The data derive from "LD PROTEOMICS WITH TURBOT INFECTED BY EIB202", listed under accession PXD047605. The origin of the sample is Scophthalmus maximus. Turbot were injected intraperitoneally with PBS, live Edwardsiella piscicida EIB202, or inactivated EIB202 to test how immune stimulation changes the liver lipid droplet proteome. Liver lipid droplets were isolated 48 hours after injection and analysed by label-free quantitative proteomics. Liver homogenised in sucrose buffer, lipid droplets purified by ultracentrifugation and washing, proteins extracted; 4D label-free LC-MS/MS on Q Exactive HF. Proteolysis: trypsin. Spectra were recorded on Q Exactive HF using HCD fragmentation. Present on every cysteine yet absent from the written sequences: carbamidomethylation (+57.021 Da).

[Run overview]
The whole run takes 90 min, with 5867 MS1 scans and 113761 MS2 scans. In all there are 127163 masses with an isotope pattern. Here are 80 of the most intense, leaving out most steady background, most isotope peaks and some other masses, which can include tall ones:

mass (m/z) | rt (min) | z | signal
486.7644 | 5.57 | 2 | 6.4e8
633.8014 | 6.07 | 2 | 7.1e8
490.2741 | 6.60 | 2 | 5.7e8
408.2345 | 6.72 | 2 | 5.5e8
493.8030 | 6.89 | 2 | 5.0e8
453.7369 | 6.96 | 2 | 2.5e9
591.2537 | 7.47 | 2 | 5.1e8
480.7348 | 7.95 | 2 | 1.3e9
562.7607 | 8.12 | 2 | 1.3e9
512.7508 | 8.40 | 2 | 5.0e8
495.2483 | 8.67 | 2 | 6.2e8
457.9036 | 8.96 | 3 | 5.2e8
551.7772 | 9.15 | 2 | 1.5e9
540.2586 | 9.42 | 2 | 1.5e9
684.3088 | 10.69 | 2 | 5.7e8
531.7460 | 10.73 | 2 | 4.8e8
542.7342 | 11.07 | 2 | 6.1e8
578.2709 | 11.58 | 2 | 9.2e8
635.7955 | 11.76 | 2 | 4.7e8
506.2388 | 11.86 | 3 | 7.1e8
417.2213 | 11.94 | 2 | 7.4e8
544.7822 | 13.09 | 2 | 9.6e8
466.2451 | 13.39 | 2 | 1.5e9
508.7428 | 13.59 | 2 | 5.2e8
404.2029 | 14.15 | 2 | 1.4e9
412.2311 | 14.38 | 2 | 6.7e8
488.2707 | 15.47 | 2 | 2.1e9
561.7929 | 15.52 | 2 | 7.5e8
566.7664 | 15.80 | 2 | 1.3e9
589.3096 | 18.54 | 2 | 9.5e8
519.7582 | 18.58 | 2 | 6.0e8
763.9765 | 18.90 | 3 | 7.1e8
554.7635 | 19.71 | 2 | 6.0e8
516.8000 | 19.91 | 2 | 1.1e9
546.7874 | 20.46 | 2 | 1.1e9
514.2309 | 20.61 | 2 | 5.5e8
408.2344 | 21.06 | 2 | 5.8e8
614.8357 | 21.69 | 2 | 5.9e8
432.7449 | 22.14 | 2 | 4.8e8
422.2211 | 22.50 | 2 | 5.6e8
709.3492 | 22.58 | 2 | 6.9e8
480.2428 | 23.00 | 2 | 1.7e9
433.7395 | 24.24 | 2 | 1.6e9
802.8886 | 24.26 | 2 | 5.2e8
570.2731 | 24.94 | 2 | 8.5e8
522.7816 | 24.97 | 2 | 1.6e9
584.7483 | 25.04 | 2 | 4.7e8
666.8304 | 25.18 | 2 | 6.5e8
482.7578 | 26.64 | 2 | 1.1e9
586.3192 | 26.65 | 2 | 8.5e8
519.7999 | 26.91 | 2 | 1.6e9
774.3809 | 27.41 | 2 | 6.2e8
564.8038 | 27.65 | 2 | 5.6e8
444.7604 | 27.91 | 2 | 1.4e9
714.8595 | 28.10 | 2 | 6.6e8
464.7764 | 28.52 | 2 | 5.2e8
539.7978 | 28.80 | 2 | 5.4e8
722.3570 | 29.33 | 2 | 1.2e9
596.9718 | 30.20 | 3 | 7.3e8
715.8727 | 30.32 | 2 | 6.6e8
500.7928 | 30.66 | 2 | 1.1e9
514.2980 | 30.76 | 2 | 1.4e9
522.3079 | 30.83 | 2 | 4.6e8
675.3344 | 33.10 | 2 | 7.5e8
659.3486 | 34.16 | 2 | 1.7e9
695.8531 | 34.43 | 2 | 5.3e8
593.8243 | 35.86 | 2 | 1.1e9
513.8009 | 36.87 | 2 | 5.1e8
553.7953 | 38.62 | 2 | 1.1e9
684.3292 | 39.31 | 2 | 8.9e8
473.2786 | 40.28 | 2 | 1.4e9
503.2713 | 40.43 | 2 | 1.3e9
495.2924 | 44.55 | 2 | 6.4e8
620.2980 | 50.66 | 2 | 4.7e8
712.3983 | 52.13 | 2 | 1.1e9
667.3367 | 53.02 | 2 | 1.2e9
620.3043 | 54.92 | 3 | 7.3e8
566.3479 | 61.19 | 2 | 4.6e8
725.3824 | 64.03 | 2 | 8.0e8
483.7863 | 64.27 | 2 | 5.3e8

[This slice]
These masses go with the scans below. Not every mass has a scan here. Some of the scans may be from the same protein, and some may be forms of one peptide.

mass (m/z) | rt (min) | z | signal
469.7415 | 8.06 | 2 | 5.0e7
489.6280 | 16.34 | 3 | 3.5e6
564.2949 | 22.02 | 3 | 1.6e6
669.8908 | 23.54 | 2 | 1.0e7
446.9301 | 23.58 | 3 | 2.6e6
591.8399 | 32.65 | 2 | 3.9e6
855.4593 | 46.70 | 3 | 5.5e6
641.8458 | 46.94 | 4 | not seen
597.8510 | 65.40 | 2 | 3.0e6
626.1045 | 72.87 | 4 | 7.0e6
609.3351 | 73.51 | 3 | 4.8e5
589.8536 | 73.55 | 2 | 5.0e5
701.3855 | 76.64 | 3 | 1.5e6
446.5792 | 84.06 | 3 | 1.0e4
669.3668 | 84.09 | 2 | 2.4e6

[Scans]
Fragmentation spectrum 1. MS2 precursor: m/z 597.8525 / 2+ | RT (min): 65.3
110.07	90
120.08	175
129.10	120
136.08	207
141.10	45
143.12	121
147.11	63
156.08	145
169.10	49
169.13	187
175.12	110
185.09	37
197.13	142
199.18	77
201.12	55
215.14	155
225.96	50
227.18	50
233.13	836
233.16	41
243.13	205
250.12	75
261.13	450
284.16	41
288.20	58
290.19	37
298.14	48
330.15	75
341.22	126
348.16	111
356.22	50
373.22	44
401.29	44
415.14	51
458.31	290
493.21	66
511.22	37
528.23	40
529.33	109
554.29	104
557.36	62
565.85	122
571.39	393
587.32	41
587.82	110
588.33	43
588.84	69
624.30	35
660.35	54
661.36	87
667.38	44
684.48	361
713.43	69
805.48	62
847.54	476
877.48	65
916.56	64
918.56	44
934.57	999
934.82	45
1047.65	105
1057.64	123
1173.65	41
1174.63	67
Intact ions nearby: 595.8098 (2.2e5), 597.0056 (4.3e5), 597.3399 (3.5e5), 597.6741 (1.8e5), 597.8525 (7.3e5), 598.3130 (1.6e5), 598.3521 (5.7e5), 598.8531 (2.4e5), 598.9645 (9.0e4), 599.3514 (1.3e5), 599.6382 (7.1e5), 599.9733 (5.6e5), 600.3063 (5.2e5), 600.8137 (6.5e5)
Likeliest peptide: M(+15.99)LSYIIGLIR (firm)
From: NADH-cytochrome b5 reductase 3 (LOC118292995, A0A8D2ZUJ6)
Fragment ions: 136.08 -> Y immonium, 175.12 -> y1, 197.13 -> b2-CH4SO, 199.18 -> II-CO internal, 201.12 -> LS internal, 227.18 -> II internal, 233.13 -> a2, 261.13 -> b2, 284.16 -> b3-CH4SO, 288.20 -> y2, 330.15 -> b3-H2O, 348.16 -> b3, 401.29 -> y3, 458.31 -> y4, 493.21 -> b4-H2O, 511.22 -> b4, 565.85 -> p-CH4SO^2, 571.39 -> y5, 588.84 -> p-H2O^2, 624.30 -> b5, 684.48 -> y6, 847.54 -> y7, 916.56 -> y8-H2O, 934.57 -> y8, 1047.65 -> y9

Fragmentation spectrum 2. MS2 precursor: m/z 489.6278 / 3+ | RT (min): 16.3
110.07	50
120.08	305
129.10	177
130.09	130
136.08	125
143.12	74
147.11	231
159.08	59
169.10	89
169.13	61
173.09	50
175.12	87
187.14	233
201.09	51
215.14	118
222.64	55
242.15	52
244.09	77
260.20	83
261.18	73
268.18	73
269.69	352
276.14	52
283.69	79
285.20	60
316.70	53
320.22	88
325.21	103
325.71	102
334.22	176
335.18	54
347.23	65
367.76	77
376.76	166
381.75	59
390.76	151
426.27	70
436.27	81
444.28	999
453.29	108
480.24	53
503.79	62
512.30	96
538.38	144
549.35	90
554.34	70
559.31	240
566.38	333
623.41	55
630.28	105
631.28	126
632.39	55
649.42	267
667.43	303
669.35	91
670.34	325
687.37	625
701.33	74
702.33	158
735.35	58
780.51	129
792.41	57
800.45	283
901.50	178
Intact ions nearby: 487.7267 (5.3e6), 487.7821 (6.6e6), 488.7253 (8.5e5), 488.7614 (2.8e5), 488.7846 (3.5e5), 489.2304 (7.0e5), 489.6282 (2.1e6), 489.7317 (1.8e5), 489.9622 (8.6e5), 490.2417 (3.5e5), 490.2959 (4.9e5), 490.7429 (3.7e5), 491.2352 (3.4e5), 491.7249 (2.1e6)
Likeliest peptide: KRPAITLQDPSIK (firm)
From: NADH-cytochrome b5 reductase 3 (LOC118292995, A0A8D2ZUJ6)
Fragment ions: 129.10 -> y1-H2O, 130.09 -> y1-NH3, 147.11 -> y1, 169.10 -> PA internal, 187.14 -> IT-CO internal, 215.14 -> IT internal, 222.64 -> y4^2, 242.15 -> LQ internal, 244.09 -> QD internal, 260.20 -> y2, 268.18 -> b2-NH3, 283.69 -> b5^2, 285.20 -> b2, 325.21 -> b6-H2O^2, 325.71 -> b6-NH3^2, 334.22 -> b6^2, 335.18 -> y6-H2O^2, 347.23 -> y3, 381.75 -> b7-H2O^2, 390.76 -> b7^2, 426.27 -> y4-H2O, 436.27 -> b4-NH3, 444.28 -> y4, 453.29 -> b4, 503.79 -> b9-NH3^2, 512.30 -> b9^2, 538.38 -> a5, 549.35 -> b5-NH3, 559.31 -> y5, 566.38 -> b5, 649.42 -> b6-H2O, 667.43 -> b6, 669.35 -> y6-H2O, 670.34 -> y6-NH3, 687.37 -> y6, 780.51 -> b7, 800.45 -> y7, 901.50 -> y8

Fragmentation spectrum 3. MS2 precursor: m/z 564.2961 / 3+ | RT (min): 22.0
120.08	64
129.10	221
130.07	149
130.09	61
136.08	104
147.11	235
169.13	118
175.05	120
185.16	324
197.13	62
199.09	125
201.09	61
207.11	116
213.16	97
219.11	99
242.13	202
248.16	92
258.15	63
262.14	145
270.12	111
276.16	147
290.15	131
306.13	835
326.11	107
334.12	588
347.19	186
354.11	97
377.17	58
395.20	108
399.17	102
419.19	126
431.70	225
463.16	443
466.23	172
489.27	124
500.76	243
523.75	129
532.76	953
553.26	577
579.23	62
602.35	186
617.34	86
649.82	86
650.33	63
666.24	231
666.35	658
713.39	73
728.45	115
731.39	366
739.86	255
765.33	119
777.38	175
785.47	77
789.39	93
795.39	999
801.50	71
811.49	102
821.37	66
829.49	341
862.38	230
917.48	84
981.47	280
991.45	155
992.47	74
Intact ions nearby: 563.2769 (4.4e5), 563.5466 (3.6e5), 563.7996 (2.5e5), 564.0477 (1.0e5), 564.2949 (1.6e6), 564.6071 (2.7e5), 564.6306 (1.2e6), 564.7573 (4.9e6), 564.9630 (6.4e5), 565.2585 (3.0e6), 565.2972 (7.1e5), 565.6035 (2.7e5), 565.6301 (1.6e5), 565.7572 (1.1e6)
Likeliest peptide: LVVRPYTPVSSDDDK (firm)
From: NADH-cytochrome b5 reductase 3 (LOC118292995, A0A8D2ZUJ6)
Fragment ions: 129.10 -> y1-H2O, 130.09 -> y1-NH3, 136.08 -> Y immonium, 147.11 -> y1, 185.16 -> a2, 213.16 -> b2, 262.14 -> y2, 377.17 -> y3, 431.70 -> y8^2, 579.23 -> y5, 728.45 -> b6, 739.86 -> y13^2, 765.33 -> y7, 789.39 -> y14^2, 801.50 -> a7, 811.49 -> b7-H2O, 829.49 -> b7, 862.38 -> y8
Likely co-fragmented peptide: M(+15.99)WELSAM(+15.99)TK, charge 2, m/z 564.76; its peaks: 248.16 -> y2, 334.12 -> b2, 395.20 -> y3, 463.16 -> b3, 466.23 -> y4, 553.26 -> y5, 666.35 -> y6, 795.39 -> y7, 981.47 -> y8

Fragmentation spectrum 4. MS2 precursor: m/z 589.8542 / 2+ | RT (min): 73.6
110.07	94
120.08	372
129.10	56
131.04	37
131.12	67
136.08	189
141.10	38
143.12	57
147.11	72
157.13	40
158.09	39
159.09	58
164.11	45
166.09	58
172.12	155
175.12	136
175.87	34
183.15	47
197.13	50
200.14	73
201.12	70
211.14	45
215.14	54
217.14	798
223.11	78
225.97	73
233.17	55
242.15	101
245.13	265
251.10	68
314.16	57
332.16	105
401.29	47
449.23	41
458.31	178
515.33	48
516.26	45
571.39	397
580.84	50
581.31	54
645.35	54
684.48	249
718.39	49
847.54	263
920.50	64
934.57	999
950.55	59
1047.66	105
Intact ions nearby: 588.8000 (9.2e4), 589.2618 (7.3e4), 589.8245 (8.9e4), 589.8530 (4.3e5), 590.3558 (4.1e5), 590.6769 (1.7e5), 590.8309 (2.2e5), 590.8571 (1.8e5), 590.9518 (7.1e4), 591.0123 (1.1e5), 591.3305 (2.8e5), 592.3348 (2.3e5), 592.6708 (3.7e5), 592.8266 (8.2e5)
Against scan 1, this peptide measures about 16.00 Da lighter. Shared peaks include scan 1's y1, y3, y4, y5, y6, y7, y8 and y9. Moved by the same mass: that scan's b2 to 245.13, b3 to 332.16.
Likeliest peptide: MLSYIIGLIR (firm)
From: NADH-cytochrome b5 reductase 3 (LOC118292995, A0A8D2ZUJ6)
Fragment ions: 136.08 -> Y immonium, 158.09 -> y1-NH3, 175.12 -> y1, 201.12 -> LS internal, 217.14 -> a2, 223.11 -> SY-CO internal, 245.13 -> b2, 251.10 -> SY internal, 314.16 -> b3-H2O, 332.16 -> b3, 401.29 -> y3, 458.31 -> y4, 515.33 -> y9-H2O^2, 571.39 -> y5, 684.48 -> y6, 847.54 -> y7, 934.57 -> y8, 1047.66 -> y9

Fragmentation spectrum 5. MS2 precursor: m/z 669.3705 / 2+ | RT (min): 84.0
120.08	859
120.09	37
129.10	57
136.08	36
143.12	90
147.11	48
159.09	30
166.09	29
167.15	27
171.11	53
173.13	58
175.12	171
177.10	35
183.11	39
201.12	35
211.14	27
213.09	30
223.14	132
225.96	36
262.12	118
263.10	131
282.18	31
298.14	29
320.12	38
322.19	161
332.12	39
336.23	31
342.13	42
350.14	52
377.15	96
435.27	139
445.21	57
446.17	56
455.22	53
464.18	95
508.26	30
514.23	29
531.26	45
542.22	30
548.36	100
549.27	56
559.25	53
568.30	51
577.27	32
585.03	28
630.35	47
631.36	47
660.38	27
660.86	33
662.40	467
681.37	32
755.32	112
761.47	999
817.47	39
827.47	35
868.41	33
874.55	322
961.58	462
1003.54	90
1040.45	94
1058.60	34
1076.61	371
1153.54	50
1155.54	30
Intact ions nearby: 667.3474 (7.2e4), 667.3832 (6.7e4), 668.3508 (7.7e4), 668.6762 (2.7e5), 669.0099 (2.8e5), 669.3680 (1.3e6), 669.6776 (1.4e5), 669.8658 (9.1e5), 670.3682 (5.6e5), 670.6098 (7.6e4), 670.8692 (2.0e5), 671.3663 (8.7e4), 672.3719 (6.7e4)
Likeliest peptide: GGFDSIVNLIFR (good)
From: NADH-cytochrome b5 reductase 3 (LOC118292995, A0A8D2ZUJ6)
Fragment ions: 120.08 -> F immonium, 173.13 -> SI-CO internal, 175.12 -> y1, 183.11 -> SI-H2O internal, 201.12 -> SI internal, 262.12 -> b3, 263.10 -> FD internal, 320.12 -> GFD internal, 322.19 -> y2, 332.12 -> FDS-H2O internal, 350.14 -> FDS internal, 377.15 -> b4, 435.27 -> y3, 446.17 -> b5-H2O, 464.18 -> b5, 548.36 -> y4, 549.27 -> a6, 559.25 -> b6-H2O, 577.27 -> b6, 662.40 -> y5, 761.47 -> y6, 874.55 -> y7, 961.58 -> y8, 1058.60 -> y9-H2O, 1076.61 -> y9
Likely co-fragmented peptide: GLLPDELILGDLSCFADR, charge 3, m/z 668.68; its peaks: 171.11 -> b2, 755.32 -> y6, 868.41 -> y7, 1040.45 -> y9, 1153.54 -> y10

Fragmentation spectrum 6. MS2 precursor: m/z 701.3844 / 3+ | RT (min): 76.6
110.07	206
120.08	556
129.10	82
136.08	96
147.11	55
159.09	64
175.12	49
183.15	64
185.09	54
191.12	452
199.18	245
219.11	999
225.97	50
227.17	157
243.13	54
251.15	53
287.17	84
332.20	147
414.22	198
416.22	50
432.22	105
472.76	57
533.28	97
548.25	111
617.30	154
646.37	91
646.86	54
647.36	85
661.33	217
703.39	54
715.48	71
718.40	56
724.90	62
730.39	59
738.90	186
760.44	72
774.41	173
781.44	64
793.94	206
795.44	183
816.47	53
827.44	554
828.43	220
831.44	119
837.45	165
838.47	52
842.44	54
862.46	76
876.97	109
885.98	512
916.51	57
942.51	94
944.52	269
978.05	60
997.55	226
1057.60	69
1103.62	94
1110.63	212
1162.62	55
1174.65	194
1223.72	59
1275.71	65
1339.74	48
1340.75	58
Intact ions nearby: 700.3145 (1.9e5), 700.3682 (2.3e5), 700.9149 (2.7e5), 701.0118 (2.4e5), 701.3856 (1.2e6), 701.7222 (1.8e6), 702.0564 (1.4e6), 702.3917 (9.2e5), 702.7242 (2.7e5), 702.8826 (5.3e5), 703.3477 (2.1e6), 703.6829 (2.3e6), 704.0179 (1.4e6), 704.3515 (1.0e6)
Likeliest peptide: FALPSPEHILGLPIGQHIY (firm)
From: NADH-cytochrome b5 reductase 3 (LOC118292995, A0A8D2ZUJ6)
Fragment ions: 110.07 -> H immonium, 120.08 -> F immonium, 136.08 -> Y immonium, 185.09 -> PS internal, 191.12 -> a2, 199.18 -> IL-CO internal, 219.11 -> b2, 227.17 -> IL internal, 251.15 -> HI internal, 332.20 -> b3, 414.22 -> y7^2, 432.22 -> y3, 533.28 -> PIGQH internal, 548.25 -> PSPEH internal, 617.30 -> y5, 646.37 -> PIGQHI internal, 661.33 -> PSPEHI internal, 730.39 -> y6, 793.94 -> y14^2, 827.44 -> y7, 837.45 -> y15^2, 876.97 -> y16-H2O^2, 885.98 -> y16^2, 942.51 -> y17^2, 978.05 -> y18^2, 997.55 -> y9, 1110.63 -> y10, 1162.62 -> b11, 1223.72 -> y11, 1275.71 -> b12

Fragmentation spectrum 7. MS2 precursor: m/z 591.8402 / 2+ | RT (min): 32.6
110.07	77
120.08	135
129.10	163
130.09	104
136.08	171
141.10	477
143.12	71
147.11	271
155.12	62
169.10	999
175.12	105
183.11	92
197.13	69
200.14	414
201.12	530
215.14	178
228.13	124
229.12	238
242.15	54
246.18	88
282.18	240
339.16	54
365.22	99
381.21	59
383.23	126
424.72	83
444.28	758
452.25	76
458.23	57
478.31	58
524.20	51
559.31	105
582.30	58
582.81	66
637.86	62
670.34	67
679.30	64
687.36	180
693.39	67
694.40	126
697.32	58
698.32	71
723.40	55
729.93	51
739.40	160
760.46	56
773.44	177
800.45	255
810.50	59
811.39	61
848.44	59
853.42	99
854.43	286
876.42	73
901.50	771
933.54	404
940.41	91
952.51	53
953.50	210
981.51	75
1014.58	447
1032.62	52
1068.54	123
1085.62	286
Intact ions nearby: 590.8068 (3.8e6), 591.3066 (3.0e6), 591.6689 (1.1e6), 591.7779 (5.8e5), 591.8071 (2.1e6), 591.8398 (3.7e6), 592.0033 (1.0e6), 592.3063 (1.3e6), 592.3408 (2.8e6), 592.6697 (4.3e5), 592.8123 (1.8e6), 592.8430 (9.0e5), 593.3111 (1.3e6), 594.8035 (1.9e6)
Against scan 2, the neutral mass is about 284.20 Da lighter. Recurring here: scan 2's y1, y4, y5, y6, y7 and y8. Shifted by that mass: scan 2's b4 to 169.10 (b2 here), b5 to 282.18 (b3 here), b6 to 383.23 (b4 here).
Likeliest peptide: PAITLQDPSIK (firm)
From: NADH-cytochrome b5 reductase 3 (LOC118292995, A0A8D2ZUJ6)
Fragment ions: 129.10 -> y1-H2O, 130.09 -> y1-NH3, 141.10 -> a2, 147.11 -> y1, 169.10 -> b2, 183.11 -> SI-H2O internal, 197.13 -> IT-H2O internal, 201.12 -> SI internal, 215.14 -> IT internal, 242.15 -> LQ internal, 282.18 -> b3, 365.22 -> b4-H2O, 383.23 -> b4, 444.28 -> y4, 458.23 -> TLQD internal, 478.31 -> b5-H2O, 559.31 -> y5, 670.34 -> y6-NH3, 687.36 -> y6, 739.40 -> b7, 800.45 -> y7, 901.50 -> y8, 1014.58 -> y9, 1085.62 -> y10

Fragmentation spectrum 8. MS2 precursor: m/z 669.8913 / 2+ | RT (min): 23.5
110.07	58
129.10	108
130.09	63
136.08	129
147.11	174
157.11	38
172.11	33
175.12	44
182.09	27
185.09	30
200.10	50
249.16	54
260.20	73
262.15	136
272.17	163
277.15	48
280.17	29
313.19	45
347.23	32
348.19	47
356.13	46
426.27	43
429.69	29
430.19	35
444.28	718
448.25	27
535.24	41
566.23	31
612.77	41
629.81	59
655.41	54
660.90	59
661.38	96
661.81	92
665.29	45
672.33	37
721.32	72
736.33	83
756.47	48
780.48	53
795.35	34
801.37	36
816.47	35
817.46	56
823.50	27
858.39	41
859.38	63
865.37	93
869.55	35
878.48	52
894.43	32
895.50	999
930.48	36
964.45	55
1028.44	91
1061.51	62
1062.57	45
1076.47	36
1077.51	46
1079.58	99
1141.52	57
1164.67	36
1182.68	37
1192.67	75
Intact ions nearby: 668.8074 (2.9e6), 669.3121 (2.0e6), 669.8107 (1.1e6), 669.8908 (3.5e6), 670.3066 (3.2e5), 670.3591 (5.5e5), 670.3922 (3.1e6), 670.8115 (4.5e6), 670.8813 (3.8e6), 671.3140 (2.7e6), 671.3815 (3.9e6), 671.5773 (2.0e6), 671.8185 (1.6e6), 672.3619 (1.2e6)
Compared with scan 2, this peptide measures about 128.09 Da lighter. Shared peaks include scan 2's y1, y2, y3 and y4. Moved by the same mass, divided by the ion's charge: scan 2's b9^2 to 448.25 (b8^2 here).
Likeliest peptide: RPAITLQDPSIK (firm)
From: NADH-cytochrome b5 reductase 3 (LOC118292995, A0A8D2ZUJ6)
Fragment ions: 129.10 -> y1-H2O, 130.09 -> y1-NH3, 147.11 -> y1, 185.09 -> PS internal, 260.20 -> y2, 347.23 -> y3, 426.27 -> y4-H2O, 444.28 -> y4, 448.25 -> b8^2, 661.38 -> p-NH3^2, 780.48 -> b7, 878.48 -> b8-NH3, 895.50 -> b8, 1079.58 -> b10, 1164.67 -> y11-H2O, 1182.68 -> y11, 1192.67 -> b11
Likely co-fragmented peptide: QALYEAVEM(+15.99)DR, charge 2, m/z 670.81; its peaks: 175.12 -> y1, 200.10 -> b2, 313.19 -> b3, 665.29 -> y5, 736.33 -> y6, 865.37 -> y7, 1028.44 -> y8, 1141.52 -> y9

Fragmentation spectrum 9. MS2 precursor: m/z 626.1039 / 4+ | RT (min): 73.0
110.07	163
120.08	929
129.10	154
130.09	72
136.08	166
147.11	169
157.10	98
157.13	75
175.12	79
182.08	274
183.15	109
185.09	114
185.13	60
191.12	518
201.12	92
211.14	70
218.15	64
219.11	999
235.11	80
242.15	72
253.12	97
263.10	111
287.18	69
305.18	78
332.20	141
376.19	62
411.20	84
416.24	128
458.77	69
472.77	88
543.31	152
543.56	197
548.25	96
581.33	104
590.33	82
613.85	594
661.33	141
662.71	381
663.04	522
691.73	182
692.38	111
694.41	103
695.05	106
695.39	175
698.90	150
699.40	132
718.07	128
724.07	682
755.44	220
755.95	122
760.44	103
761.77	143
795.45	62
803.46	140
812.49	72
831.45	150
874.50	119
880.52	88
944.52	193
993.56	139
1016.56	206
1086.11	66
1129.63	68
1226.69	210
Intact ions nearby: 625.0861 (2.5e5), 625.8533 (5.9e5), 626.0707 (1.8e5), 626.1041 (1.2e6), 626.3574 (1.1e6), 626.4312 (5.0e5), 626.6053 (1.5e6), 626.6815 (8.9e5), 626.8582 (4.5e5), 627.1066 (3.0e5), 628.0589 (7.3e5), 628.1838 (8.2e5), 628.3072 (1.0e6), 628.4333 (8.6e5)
Against scan 6, this peptide measures about 399.26 Da heavier. The peaks in common include that scan's b2 and b3. Moved by the same mass, divided by the ion's charge: that scan's y5 to 1016.56 (y9 here), y6 to 1129.63 (y10 here), y7 to 1226.69 (y11 here), y7^2 to 613.85 (y11^2 here), y14^2 to 993.56 (y18^2 here).
Likeliest peptide: FALPSPEHILGLPIGQHIYLSAK (firm)
From: NADH-cytochrome b5 reductase 3 (LOC118292995, A0A8D2ZUJ6)
Fragment ions: 110.07 -> H immonium, 120.08 -> F immonium, 129.10 -> y1-H2O, 130.09 -> y1-NH3, 136.08 -> Y immonium, 147.11 -> y1, 157.10 -> PS-CO internal, 157.13 -> AL-CO internal, 183.15 -> LP-CO internal, 185.09 -> PS internal, 185.13 -> AL internal, 191.12 -> a2, 201.12 -> y2-NH3, 211.14 -> LP internal, 218.15 -> y2, 219.11 -> b2, 287.18 -> y3-H2O, 305.18 -> y3, 332.20 -> b3, 416.24 -> y7^2, 543.31 -> y20^4, 543.56 -> y20^4 M+1, 548.25 -> PSPEH internal, 581.33 -> y5, 590.33 -> PEHIL internal, 613.85 -> y11^2, 661.33 -> PSPEHI internal, 662.71 -> y18^3, 663.04 -> y18^3 M+1, 691.73 -> y19^3, 694.41 -> y6, 695.39 -> b19^3, 698.90 -> y13^2, 724.07 -> y20^3, 755.44 -> y14^2, 761.77 -> y21^3, 803.46 -> y15-NH3^2, 880.52 -> y16^2, 993.56 -> y18^2, 1016.56 -> y9, 1129.63 -> y10, 1226.69 -> y11

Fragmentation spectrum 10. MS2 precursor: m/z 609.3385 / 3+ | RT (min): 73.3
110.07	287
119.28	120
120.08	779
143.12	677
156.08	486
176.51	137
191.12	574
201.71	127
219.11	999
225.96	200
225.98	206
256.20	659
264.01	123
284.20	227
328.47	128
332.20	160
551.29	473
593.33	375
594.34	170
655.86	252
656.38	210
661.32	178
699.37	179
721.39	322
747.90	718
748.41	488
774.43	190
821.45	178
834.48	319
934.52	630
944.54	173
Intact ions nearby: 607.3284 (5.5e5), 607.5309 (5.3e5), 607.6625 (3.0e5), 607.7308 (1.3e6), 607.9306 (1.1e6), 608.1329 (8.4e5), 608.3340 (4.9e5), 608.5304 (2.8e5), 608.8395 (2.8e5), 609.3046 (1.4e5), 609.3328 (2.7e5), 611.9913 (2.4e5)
Compared with scan 6, the neutral mass is about 276.14 Da lighter. Recurring here: scan 6's b2 and b3. Shifted by that mass, divided by the ion's charge: scan 6's y7 to 551.29 (y5 here), y10 to 834.48 (y8 here), y14^2 to 655.86 (y12^2 here), y15^2 to 699.37 (y13^2 here), y16^2 to 747.90 (y14^2 here).
Likeliest peptide: FALPSPEHILGLPIGQH (firm)
From: NADH-cytochrome b5 reductase 3 (LOC118292995, A0A8D2ZUJ6)
Fragment ions: 110.07 -> H immonium, 120.08 -> F immonium, 156.08 -> y1, 191.12 -> a2, 219.11 -> b2, 284.20 -> ILG internal, 332.20 -> b3, 551.29 -> y5, 655.86 -> y12^2, 661.32 -> PSPEHI internal, 699.37 -> y13^2, 721.39 -> y7, 747.90 -> y14^2, 834.48 -> y8

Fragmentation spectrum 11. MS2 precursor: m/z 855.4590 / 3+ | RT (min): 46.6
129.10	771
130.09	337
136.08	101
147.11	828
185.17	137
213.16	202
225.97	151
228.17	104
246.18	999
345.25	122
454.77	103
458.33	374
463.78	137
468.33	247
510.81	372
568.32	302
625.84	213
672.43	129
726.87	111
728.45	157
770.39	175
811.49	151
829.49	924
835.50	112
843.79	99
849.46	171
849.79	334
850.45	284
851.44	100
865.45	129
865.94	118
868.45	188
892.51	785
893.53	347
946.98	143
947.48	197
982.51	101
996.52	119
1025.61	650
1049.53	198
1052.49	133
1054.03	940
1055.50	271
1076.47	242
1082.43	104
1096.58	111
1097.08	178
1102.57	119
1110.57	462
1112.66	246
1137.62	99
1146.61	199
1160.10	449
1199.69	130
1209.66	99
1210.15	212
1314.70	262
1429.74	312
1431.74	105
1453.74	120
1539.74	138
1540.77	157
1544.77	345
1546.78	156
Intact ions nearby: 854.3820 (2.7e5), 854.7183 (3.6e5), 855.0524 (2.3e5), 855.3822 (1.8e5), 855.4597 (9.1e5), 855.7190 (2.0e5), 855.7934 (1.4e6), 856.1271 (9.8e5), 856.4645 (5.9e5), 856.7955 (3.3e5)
Relative to scan 3, the neutral mass is about 873.49 Da heavier. The peaks in common include scan 3's b2, b6, b7 and y1. Moved by the same mass, divided by the ion's charge: scan 3's y8^2 to 868.45 (y16^2 here).
Likeliest peptide: LVVRPYTPVSSDDDKGYVDLVVK (firm)
From: NADH-cytochrome b5 reductase 3 (LOC118292995, A0A8D2ZUJ6)
Fragment ions: 129.10 -> y1-H2O, 130.09 -> y1-NH3, 136.08 -> Y immonium, 147.11 -> y1, 185.17 -> a2, 213.16 -> b2, 228.17 -> y2-H2O, 246.18 -> y2, 345.25 -> y3, 454.77 -> b8-H2O^2, 458.33 -> y4, 463.78 -> b8^2, 468.33 -> b4, 510.81 -> y9^2, 568.32 -> y10^2, 625.84 -> y11^2, 672.43 -> y6, 726.87 -> y13^2, 728.45 -> b6, 770.39 -> y14^2, 811.49 -> b7-H2O, 829.49 -> b7, 835.50 -> y7, 849.46 -> p-H2O^3, 849.79 -> p-NH3^3, 865.45 -> b16^2, 868.45 -> y16^2, 892.51 -> y8, 946.98 -> b17^2, 947.48 -> b17^2 M+1, 996.52 -> b18^2, 1025.61 -> b9, 1054.03 -> b19^2, 1110.57 -> b20^2, 1112.66 -> b10, 1160.10 -> b21^2, 1199.69 -> b11, 1314.70 -> b12, 1429.74 -> b13, 1539.74 -> y14, 1544.77 -> b14

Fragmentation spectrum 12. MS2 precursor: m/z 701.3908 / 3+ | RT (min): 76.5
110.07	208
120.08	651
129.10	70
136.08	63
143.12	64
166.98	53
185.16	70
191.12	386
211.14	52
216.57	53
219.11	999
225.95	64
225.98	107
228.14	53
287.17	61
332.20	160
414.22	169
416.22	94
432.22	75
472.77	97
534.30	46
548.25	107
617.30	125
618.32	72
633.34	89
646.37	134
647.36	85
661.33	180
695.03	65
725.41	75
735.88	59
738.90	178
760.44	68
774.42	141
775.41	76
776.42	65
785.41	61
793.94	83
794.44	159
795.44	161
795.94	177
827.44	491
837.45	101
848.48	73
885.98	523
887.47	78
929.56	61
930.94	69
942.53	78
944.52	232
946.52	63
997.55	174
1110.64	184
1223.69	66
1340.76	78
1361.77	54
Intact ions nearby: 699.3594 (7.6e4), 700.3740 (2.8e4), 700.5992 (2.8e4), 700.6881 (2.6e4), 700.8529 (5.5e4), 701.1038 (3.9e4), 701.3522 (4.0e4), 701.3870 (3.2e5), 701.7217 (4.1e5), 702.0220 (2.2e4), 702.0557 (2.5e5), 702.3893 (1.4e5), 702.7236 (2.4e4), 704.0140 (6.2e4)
The same precursor as scan 6 and at about the same time. Shared peaks include that scan's y7, y7^2, y9, y10, y14^2, y15^2, y16^2 and y17^2.
Likeliest peptide: FALPSPEHILGLPIGQHIY (good)
From: NADH-cytochrome b5 reductase 3 (LOC118292995, A0A8D2ZUJ6)
Fragment ions: 110.07 -> H immonium, 120.08 -> F immonium, 136.08 -> Y immonium, 191.12 -> a2, 211.14 -> LP internal, 219.11 -> b2, 332.20 -> b3, 414.22 -> y7^2, 432.22 -> y3, 548.25 -> PSPEH internal, 617.30 -> y5, 646.37 -> PIGQHI internal, 647.36 -> PEHILG internal, 661.33 -> PSPEHI internal, 793.94 -> y14^2, 794.44 -> y14^2 M+1, 827.44 -> y7, 837.45 -> y15^2, 885.98 -> y16^2, 942.53 -> y17^2, 997.55 -> y9, 1110.64 -> y10

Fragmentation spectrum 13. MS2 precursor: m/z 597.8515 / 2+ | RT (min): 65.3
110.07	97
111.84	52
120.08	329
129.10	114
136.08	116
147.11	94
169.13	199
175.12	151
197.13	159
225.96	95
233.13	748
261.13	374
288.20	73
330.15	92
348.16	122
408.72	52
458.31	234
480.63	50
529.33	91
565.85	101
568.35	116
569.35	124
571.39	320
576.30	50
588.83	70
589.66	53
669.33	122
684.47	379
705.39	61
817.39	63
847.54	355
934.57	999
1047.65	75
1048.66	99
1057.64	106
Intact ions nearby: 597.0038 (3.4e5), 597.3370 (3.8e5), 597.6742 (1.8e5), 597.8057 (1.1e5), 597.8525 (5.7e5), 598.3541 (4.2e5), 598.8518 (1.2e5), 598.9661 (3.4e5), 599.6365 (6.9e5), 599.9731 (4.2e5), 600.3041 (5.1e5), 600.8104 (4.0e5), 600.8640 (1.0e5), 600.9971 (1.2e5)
Same precursor as scan 1 and at about the same time. The peaks in common include scan 1's y1, y2, y4, y5, y6, y7, y8 and y9.
Likeliest peptide: M(+15.99)LSYIIGLIR (firm)
From: NADH-cytochrome b5 reductase 3 (LOC118292995, A0A8D2ZUJ6)
Fragment ions: 136.08 -> Y immonium, 175.12 -> y1, 197.13 -> b2-CH4SO, 233.13 -> a2, 261.13 -> b2, 288.20 -> y2, 330.15 -> b3-H2O, 348.16 -> b3, 458.31 -> y4, 565.85 -> p-CH4SO^2, 571.39 -> y5, 684.47 -> y6, 847.54 -> y7, 934.57 -> y8, 1047.65 -> y9

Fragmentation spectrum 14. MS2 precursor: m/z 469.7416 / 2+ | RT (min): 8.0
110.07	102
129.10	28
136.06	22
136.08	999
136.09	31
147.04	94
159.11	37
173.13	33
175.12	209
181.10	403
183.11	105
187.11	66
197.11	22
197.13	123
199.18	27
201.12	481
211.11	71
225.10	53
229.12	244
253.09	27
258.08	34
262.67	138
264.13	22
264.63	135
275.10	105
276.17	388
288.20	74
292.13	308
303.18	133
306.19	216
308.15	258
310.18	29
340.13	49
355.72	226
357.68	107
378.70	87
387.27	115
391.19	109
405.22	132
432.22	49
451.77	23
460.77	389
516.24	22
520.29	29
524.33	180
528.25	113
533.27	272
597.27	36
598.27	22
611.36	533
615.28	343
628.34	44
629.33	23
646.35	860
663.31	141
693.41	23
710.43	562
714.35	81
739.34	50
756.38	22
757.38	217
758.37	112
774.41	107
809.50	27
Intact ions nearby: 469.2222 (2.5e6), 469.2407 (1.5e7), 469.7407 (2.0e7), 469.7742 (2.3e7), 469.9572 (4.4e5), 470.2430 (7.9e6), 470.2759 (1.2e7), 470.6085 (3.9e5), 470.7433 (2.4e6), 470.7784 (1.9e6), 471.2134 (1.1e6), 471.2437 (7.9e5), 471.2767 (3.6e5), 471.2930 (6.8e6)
Likeliest peptide: (-17.03)-QIVSHDTR (good); else YQLTEQR as its M+1 isotope (speculative)
From: NADH-cytochrome b5 reductase 3 (LOC118292995, A0A8D2ZUJ6)
Fragment ions under the best match: 110.07 -> H immonium, 175.12 -> y1, 197.13 -> a2, 264.63 -> y4^2, 276.17 -> y2, 308.15 -> y5^2, 340.13 -> SHD internal, 357.68 -> y6^2, 391.19 -> y3, 405.22 -> y7-H2O^2, 528.25 -> y4, 597.27 -> y5-H2O, 615.28 -> y5, 663.31 -> b6, 714.35 -> y6
Likely co-fragmented peptide: EVVSHVIR, charge 2, m/z 469.77; its peaks: 229.12 -> b2, 288.20 -> y2, 387.27 -> y3, 524.33 -> y4, 611.36 -> y5, 710.43 -> y6, 809.50 -> y7

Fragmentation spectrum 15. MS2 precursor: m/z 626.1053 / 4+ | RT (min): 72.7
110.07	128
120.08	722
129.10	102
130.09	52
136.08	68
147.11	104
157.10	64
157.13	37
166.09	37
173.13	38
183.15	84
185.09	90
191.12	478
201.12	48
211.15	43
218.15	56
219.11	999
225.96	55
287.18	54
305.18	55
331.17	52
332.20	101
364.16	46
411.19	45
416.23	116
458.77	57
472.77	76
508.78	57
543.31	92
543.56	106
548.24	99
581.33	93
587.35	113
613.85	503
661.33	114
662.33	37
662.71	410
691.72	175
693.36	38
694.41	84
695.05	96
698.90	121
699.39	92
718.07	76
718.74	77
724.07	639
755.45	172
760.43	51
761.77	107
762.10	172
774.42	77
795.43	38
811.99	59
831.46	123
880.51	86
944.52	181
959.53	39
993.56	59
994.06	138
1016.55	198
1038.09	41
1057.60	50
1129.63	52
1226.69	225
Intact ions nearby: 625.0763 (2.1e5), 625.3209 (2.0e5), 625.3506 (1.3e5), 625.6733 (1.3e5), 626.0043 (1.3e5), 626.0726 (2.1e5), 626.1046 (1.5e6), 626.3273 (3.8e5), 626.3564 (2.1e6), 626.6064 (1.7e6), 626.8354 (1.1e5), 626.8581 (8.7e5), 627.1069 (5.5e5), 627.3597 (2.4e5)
Same precursor as scan 9 and at about the same time. Recurring here: scan 9's y14^2, y16^2, y18^2, y18^3, y19^3, y20^3, y20^4 and y21^3.
Likeliest peptide: FALPSPEHILGLPIGQHIYLSAK (firm)
From: NADH-cytochrome b5 reductase 3 (LOC118292995, A0A8D2ZUJ6)
Fragment ions: 110.07 -> H immonium, 120.08 -> F immonium, 129.10 -> y1-H2O, 130.09 -> y1-NH3, 136.08 -> Y immonium, 147.11 -> y1, 157.10 -> PS-CO internal, 183.15 -> LP-CO internal, 185.09 -> PS internal, 191.12 -> a2, 201.12 -> y2-NH3, 211.15 -> LP internal, 218.15 -> y2, 219.11 -> b2, 287.18 -> y3-H2O, 305.18 -> y3, 332.20 -> b3, 364.16 -> PEH internal, 411.19 -> PSPE internal, 508.78 -> y9^2, 543.31 -> y20^4, 543.56 -> y20^4 M+1, 548.24 -> PSPEH internal, 581.33 -> y5, 587.35 -> y16^3, 613.85 -> y11^2, 661.33 -> PSPEHI internal, 662.71 -> y18^3, 691.72 -> y19^3, 694.41 -> y6, 698.90 -> y13^2, 724.07 -> y20^3, 755.45 -> y14^2, 761.77 -> y21^3, 762.10 -> y21^3 M+1, 811.99 -> y15^2, 831.46 -> y7, 880.51 -> y16^2, 959.53 -> y8, 993.56 -> y18^2, 994.06 -> y18^2 M+1, 1016.55 -> y9, 1129.63 -> y10, 1226.69 -> y11

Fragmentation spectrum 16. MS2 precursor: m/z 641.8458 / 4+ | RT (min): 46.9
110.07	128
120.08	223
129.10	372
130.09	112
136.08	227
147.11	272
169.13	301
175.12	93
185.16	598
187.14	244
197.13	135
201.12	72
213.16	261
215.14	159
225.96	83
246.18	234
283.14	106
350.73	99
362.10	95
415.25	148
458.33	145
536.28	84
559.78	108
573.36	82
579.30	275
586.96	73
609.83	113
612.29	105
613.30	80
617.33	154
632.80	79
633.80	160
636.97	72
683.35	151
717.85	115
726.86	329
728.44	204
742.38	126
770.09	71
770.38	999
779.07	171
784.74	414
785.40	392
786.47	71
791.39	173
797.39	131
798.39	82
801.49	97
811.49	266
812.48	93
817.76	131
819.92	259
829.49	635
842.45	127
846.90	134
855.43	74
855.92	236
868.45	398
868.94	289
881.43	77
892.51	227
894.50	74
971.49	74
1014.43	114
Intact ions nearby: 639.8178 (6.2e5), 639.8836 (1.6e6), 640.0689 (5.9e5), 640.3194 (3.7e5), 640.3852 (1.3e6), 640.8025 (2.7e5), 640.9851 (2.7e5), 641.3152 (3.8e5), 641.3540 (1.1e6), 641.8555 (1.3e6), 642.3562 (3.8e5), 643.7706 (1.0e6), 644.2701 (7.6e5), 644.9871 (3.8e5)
The same neutral mass as scan 11, at another charge and at about the same time. Shared peaks include scan 11's b7, y1, y2, y4, y8, y13^2, y14^2 and y16^2.
Likeliest peptide: LVVRPYTPVSSDDDKGYVDLVVK (firm)
From: NADH-cytochrome b5 reductase 3 (LOC118292995, A0A8D2ZUJ6)
Fragment ions: 129.10 -> y1-H2O, 130.09 -> y1-NH3, 136.08 -> Y immonium, 147.11 -> y1, 169.13 -> PV-CO internal, 185.16 -> a2, 197.13 -> PV internal, 213.16 -> b2, 246.18 -> y2, 415.25 -> b7^2, 458.33 -> y4, 573.36 -> y5, 579.30 -> y16^3, 617.33 -> y11-NH3^2, 683.35 -> y12^2, 717.85 -> y13-H2O^2, 726.86 -> y13^2, 728.44 -> b6, 770.38 -> y14^2, 784.74 -> y21^3, 811.49 -> b7-H2O, 812.48 -> b7-NH3, 817.76 -> y22^3, 819.92 -> y15^2, 829.49 -> b7, 868.45 -> y16^2, 892.51 -> y8

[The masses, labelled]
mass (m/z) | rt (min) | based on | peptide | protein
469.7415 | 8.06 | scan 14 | (-17.03)-QIVSHDTR | NADH-cytochrome b5 reductase 3 (A0A8D2ZUJ6)
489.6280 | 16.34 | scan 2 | KRPAITLQDPSIK | NADH-cytochrome b5 reductase 3 (A0A8D2ZUJ6)
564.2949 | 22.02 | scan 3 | LVVRPYTPVSSDDDK | NADH-cytochrome b5 reductase 3 (A0A8D2ZUJ6)
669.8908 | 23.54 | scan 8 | RPAITLQDPSIK | NADH-cytochrome b5 reductase 3 (A0A8D2ZUJ6)
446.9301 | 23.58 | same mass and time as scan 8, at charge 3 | RPAITLQDPSIK | NADH-cytochrome b5 reductase 3 (A0A8D2ZUJ6)
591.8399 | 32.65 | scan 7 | PAITLQDPSIK | NADH-cytochrome b5 reductase 3 (A0A8D2ZUJ6)
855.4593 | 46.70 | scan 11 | LVVRPYTPVSSDDDKGYVDLVVK | NADH-cytochrome b5 reductase 3 (A0A8D2ZUJ6)
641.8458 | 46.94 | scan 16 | LVVRPYTPVSSDDDKGYVDLVVK | NADH-cytochrome b5 reductase 3 (A0A8D2ZUJ6)
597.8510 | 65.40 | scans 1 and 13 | M(+15.99)LSYIIGLIR | NADH-cytochrome b5 reductase 3 (A0A8D2ZUJ6)
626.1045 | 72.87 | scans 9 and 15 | FALPSPEHILGLPIGQHIYLSAK | NADH-cytochrome b5 reductase 3 (A0A8D2ZUJ6)
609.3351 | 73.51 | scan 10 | FALPSPEHILGLPIGQH | NADH-cytochrome b5 reductase 3 (A0A8D2ZUJ6)
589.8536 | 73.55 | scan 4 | MLSYIIGLIR | NADH-cytochrome b5 reductase 3 (A0A8D2ZUJ6)
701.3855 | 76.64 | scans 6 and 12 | FALPSPEHILGLPIGQHIY | NADH-cytochrome b5 reductase 3 (A0A8D2ZUJ6)
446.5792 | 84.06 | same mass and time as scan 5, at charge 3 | GGFDSIVNLIFR | NADH-cytochrome b5 reductase 3 (A0A8D2ZUJ6)
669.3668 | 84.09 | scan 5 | GGFDSIVNLIFR | NADH-cytochrome b5 reductase 3 (A0A8D2ZUJ6)

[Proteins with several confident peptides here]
- Scans 1, 2, 3, 4, 5, 6, 7, 8, 9, 10, 11, 12, 13, 14, 15 and 16: 11 peptides of NADH-cytochrome b5 reductase 3 (LOC118292995, A0A8D2ZUJ6). These scans cover residues 1-22, 28-40, 49-56, 60-82 and 87-109 of its 429 residues.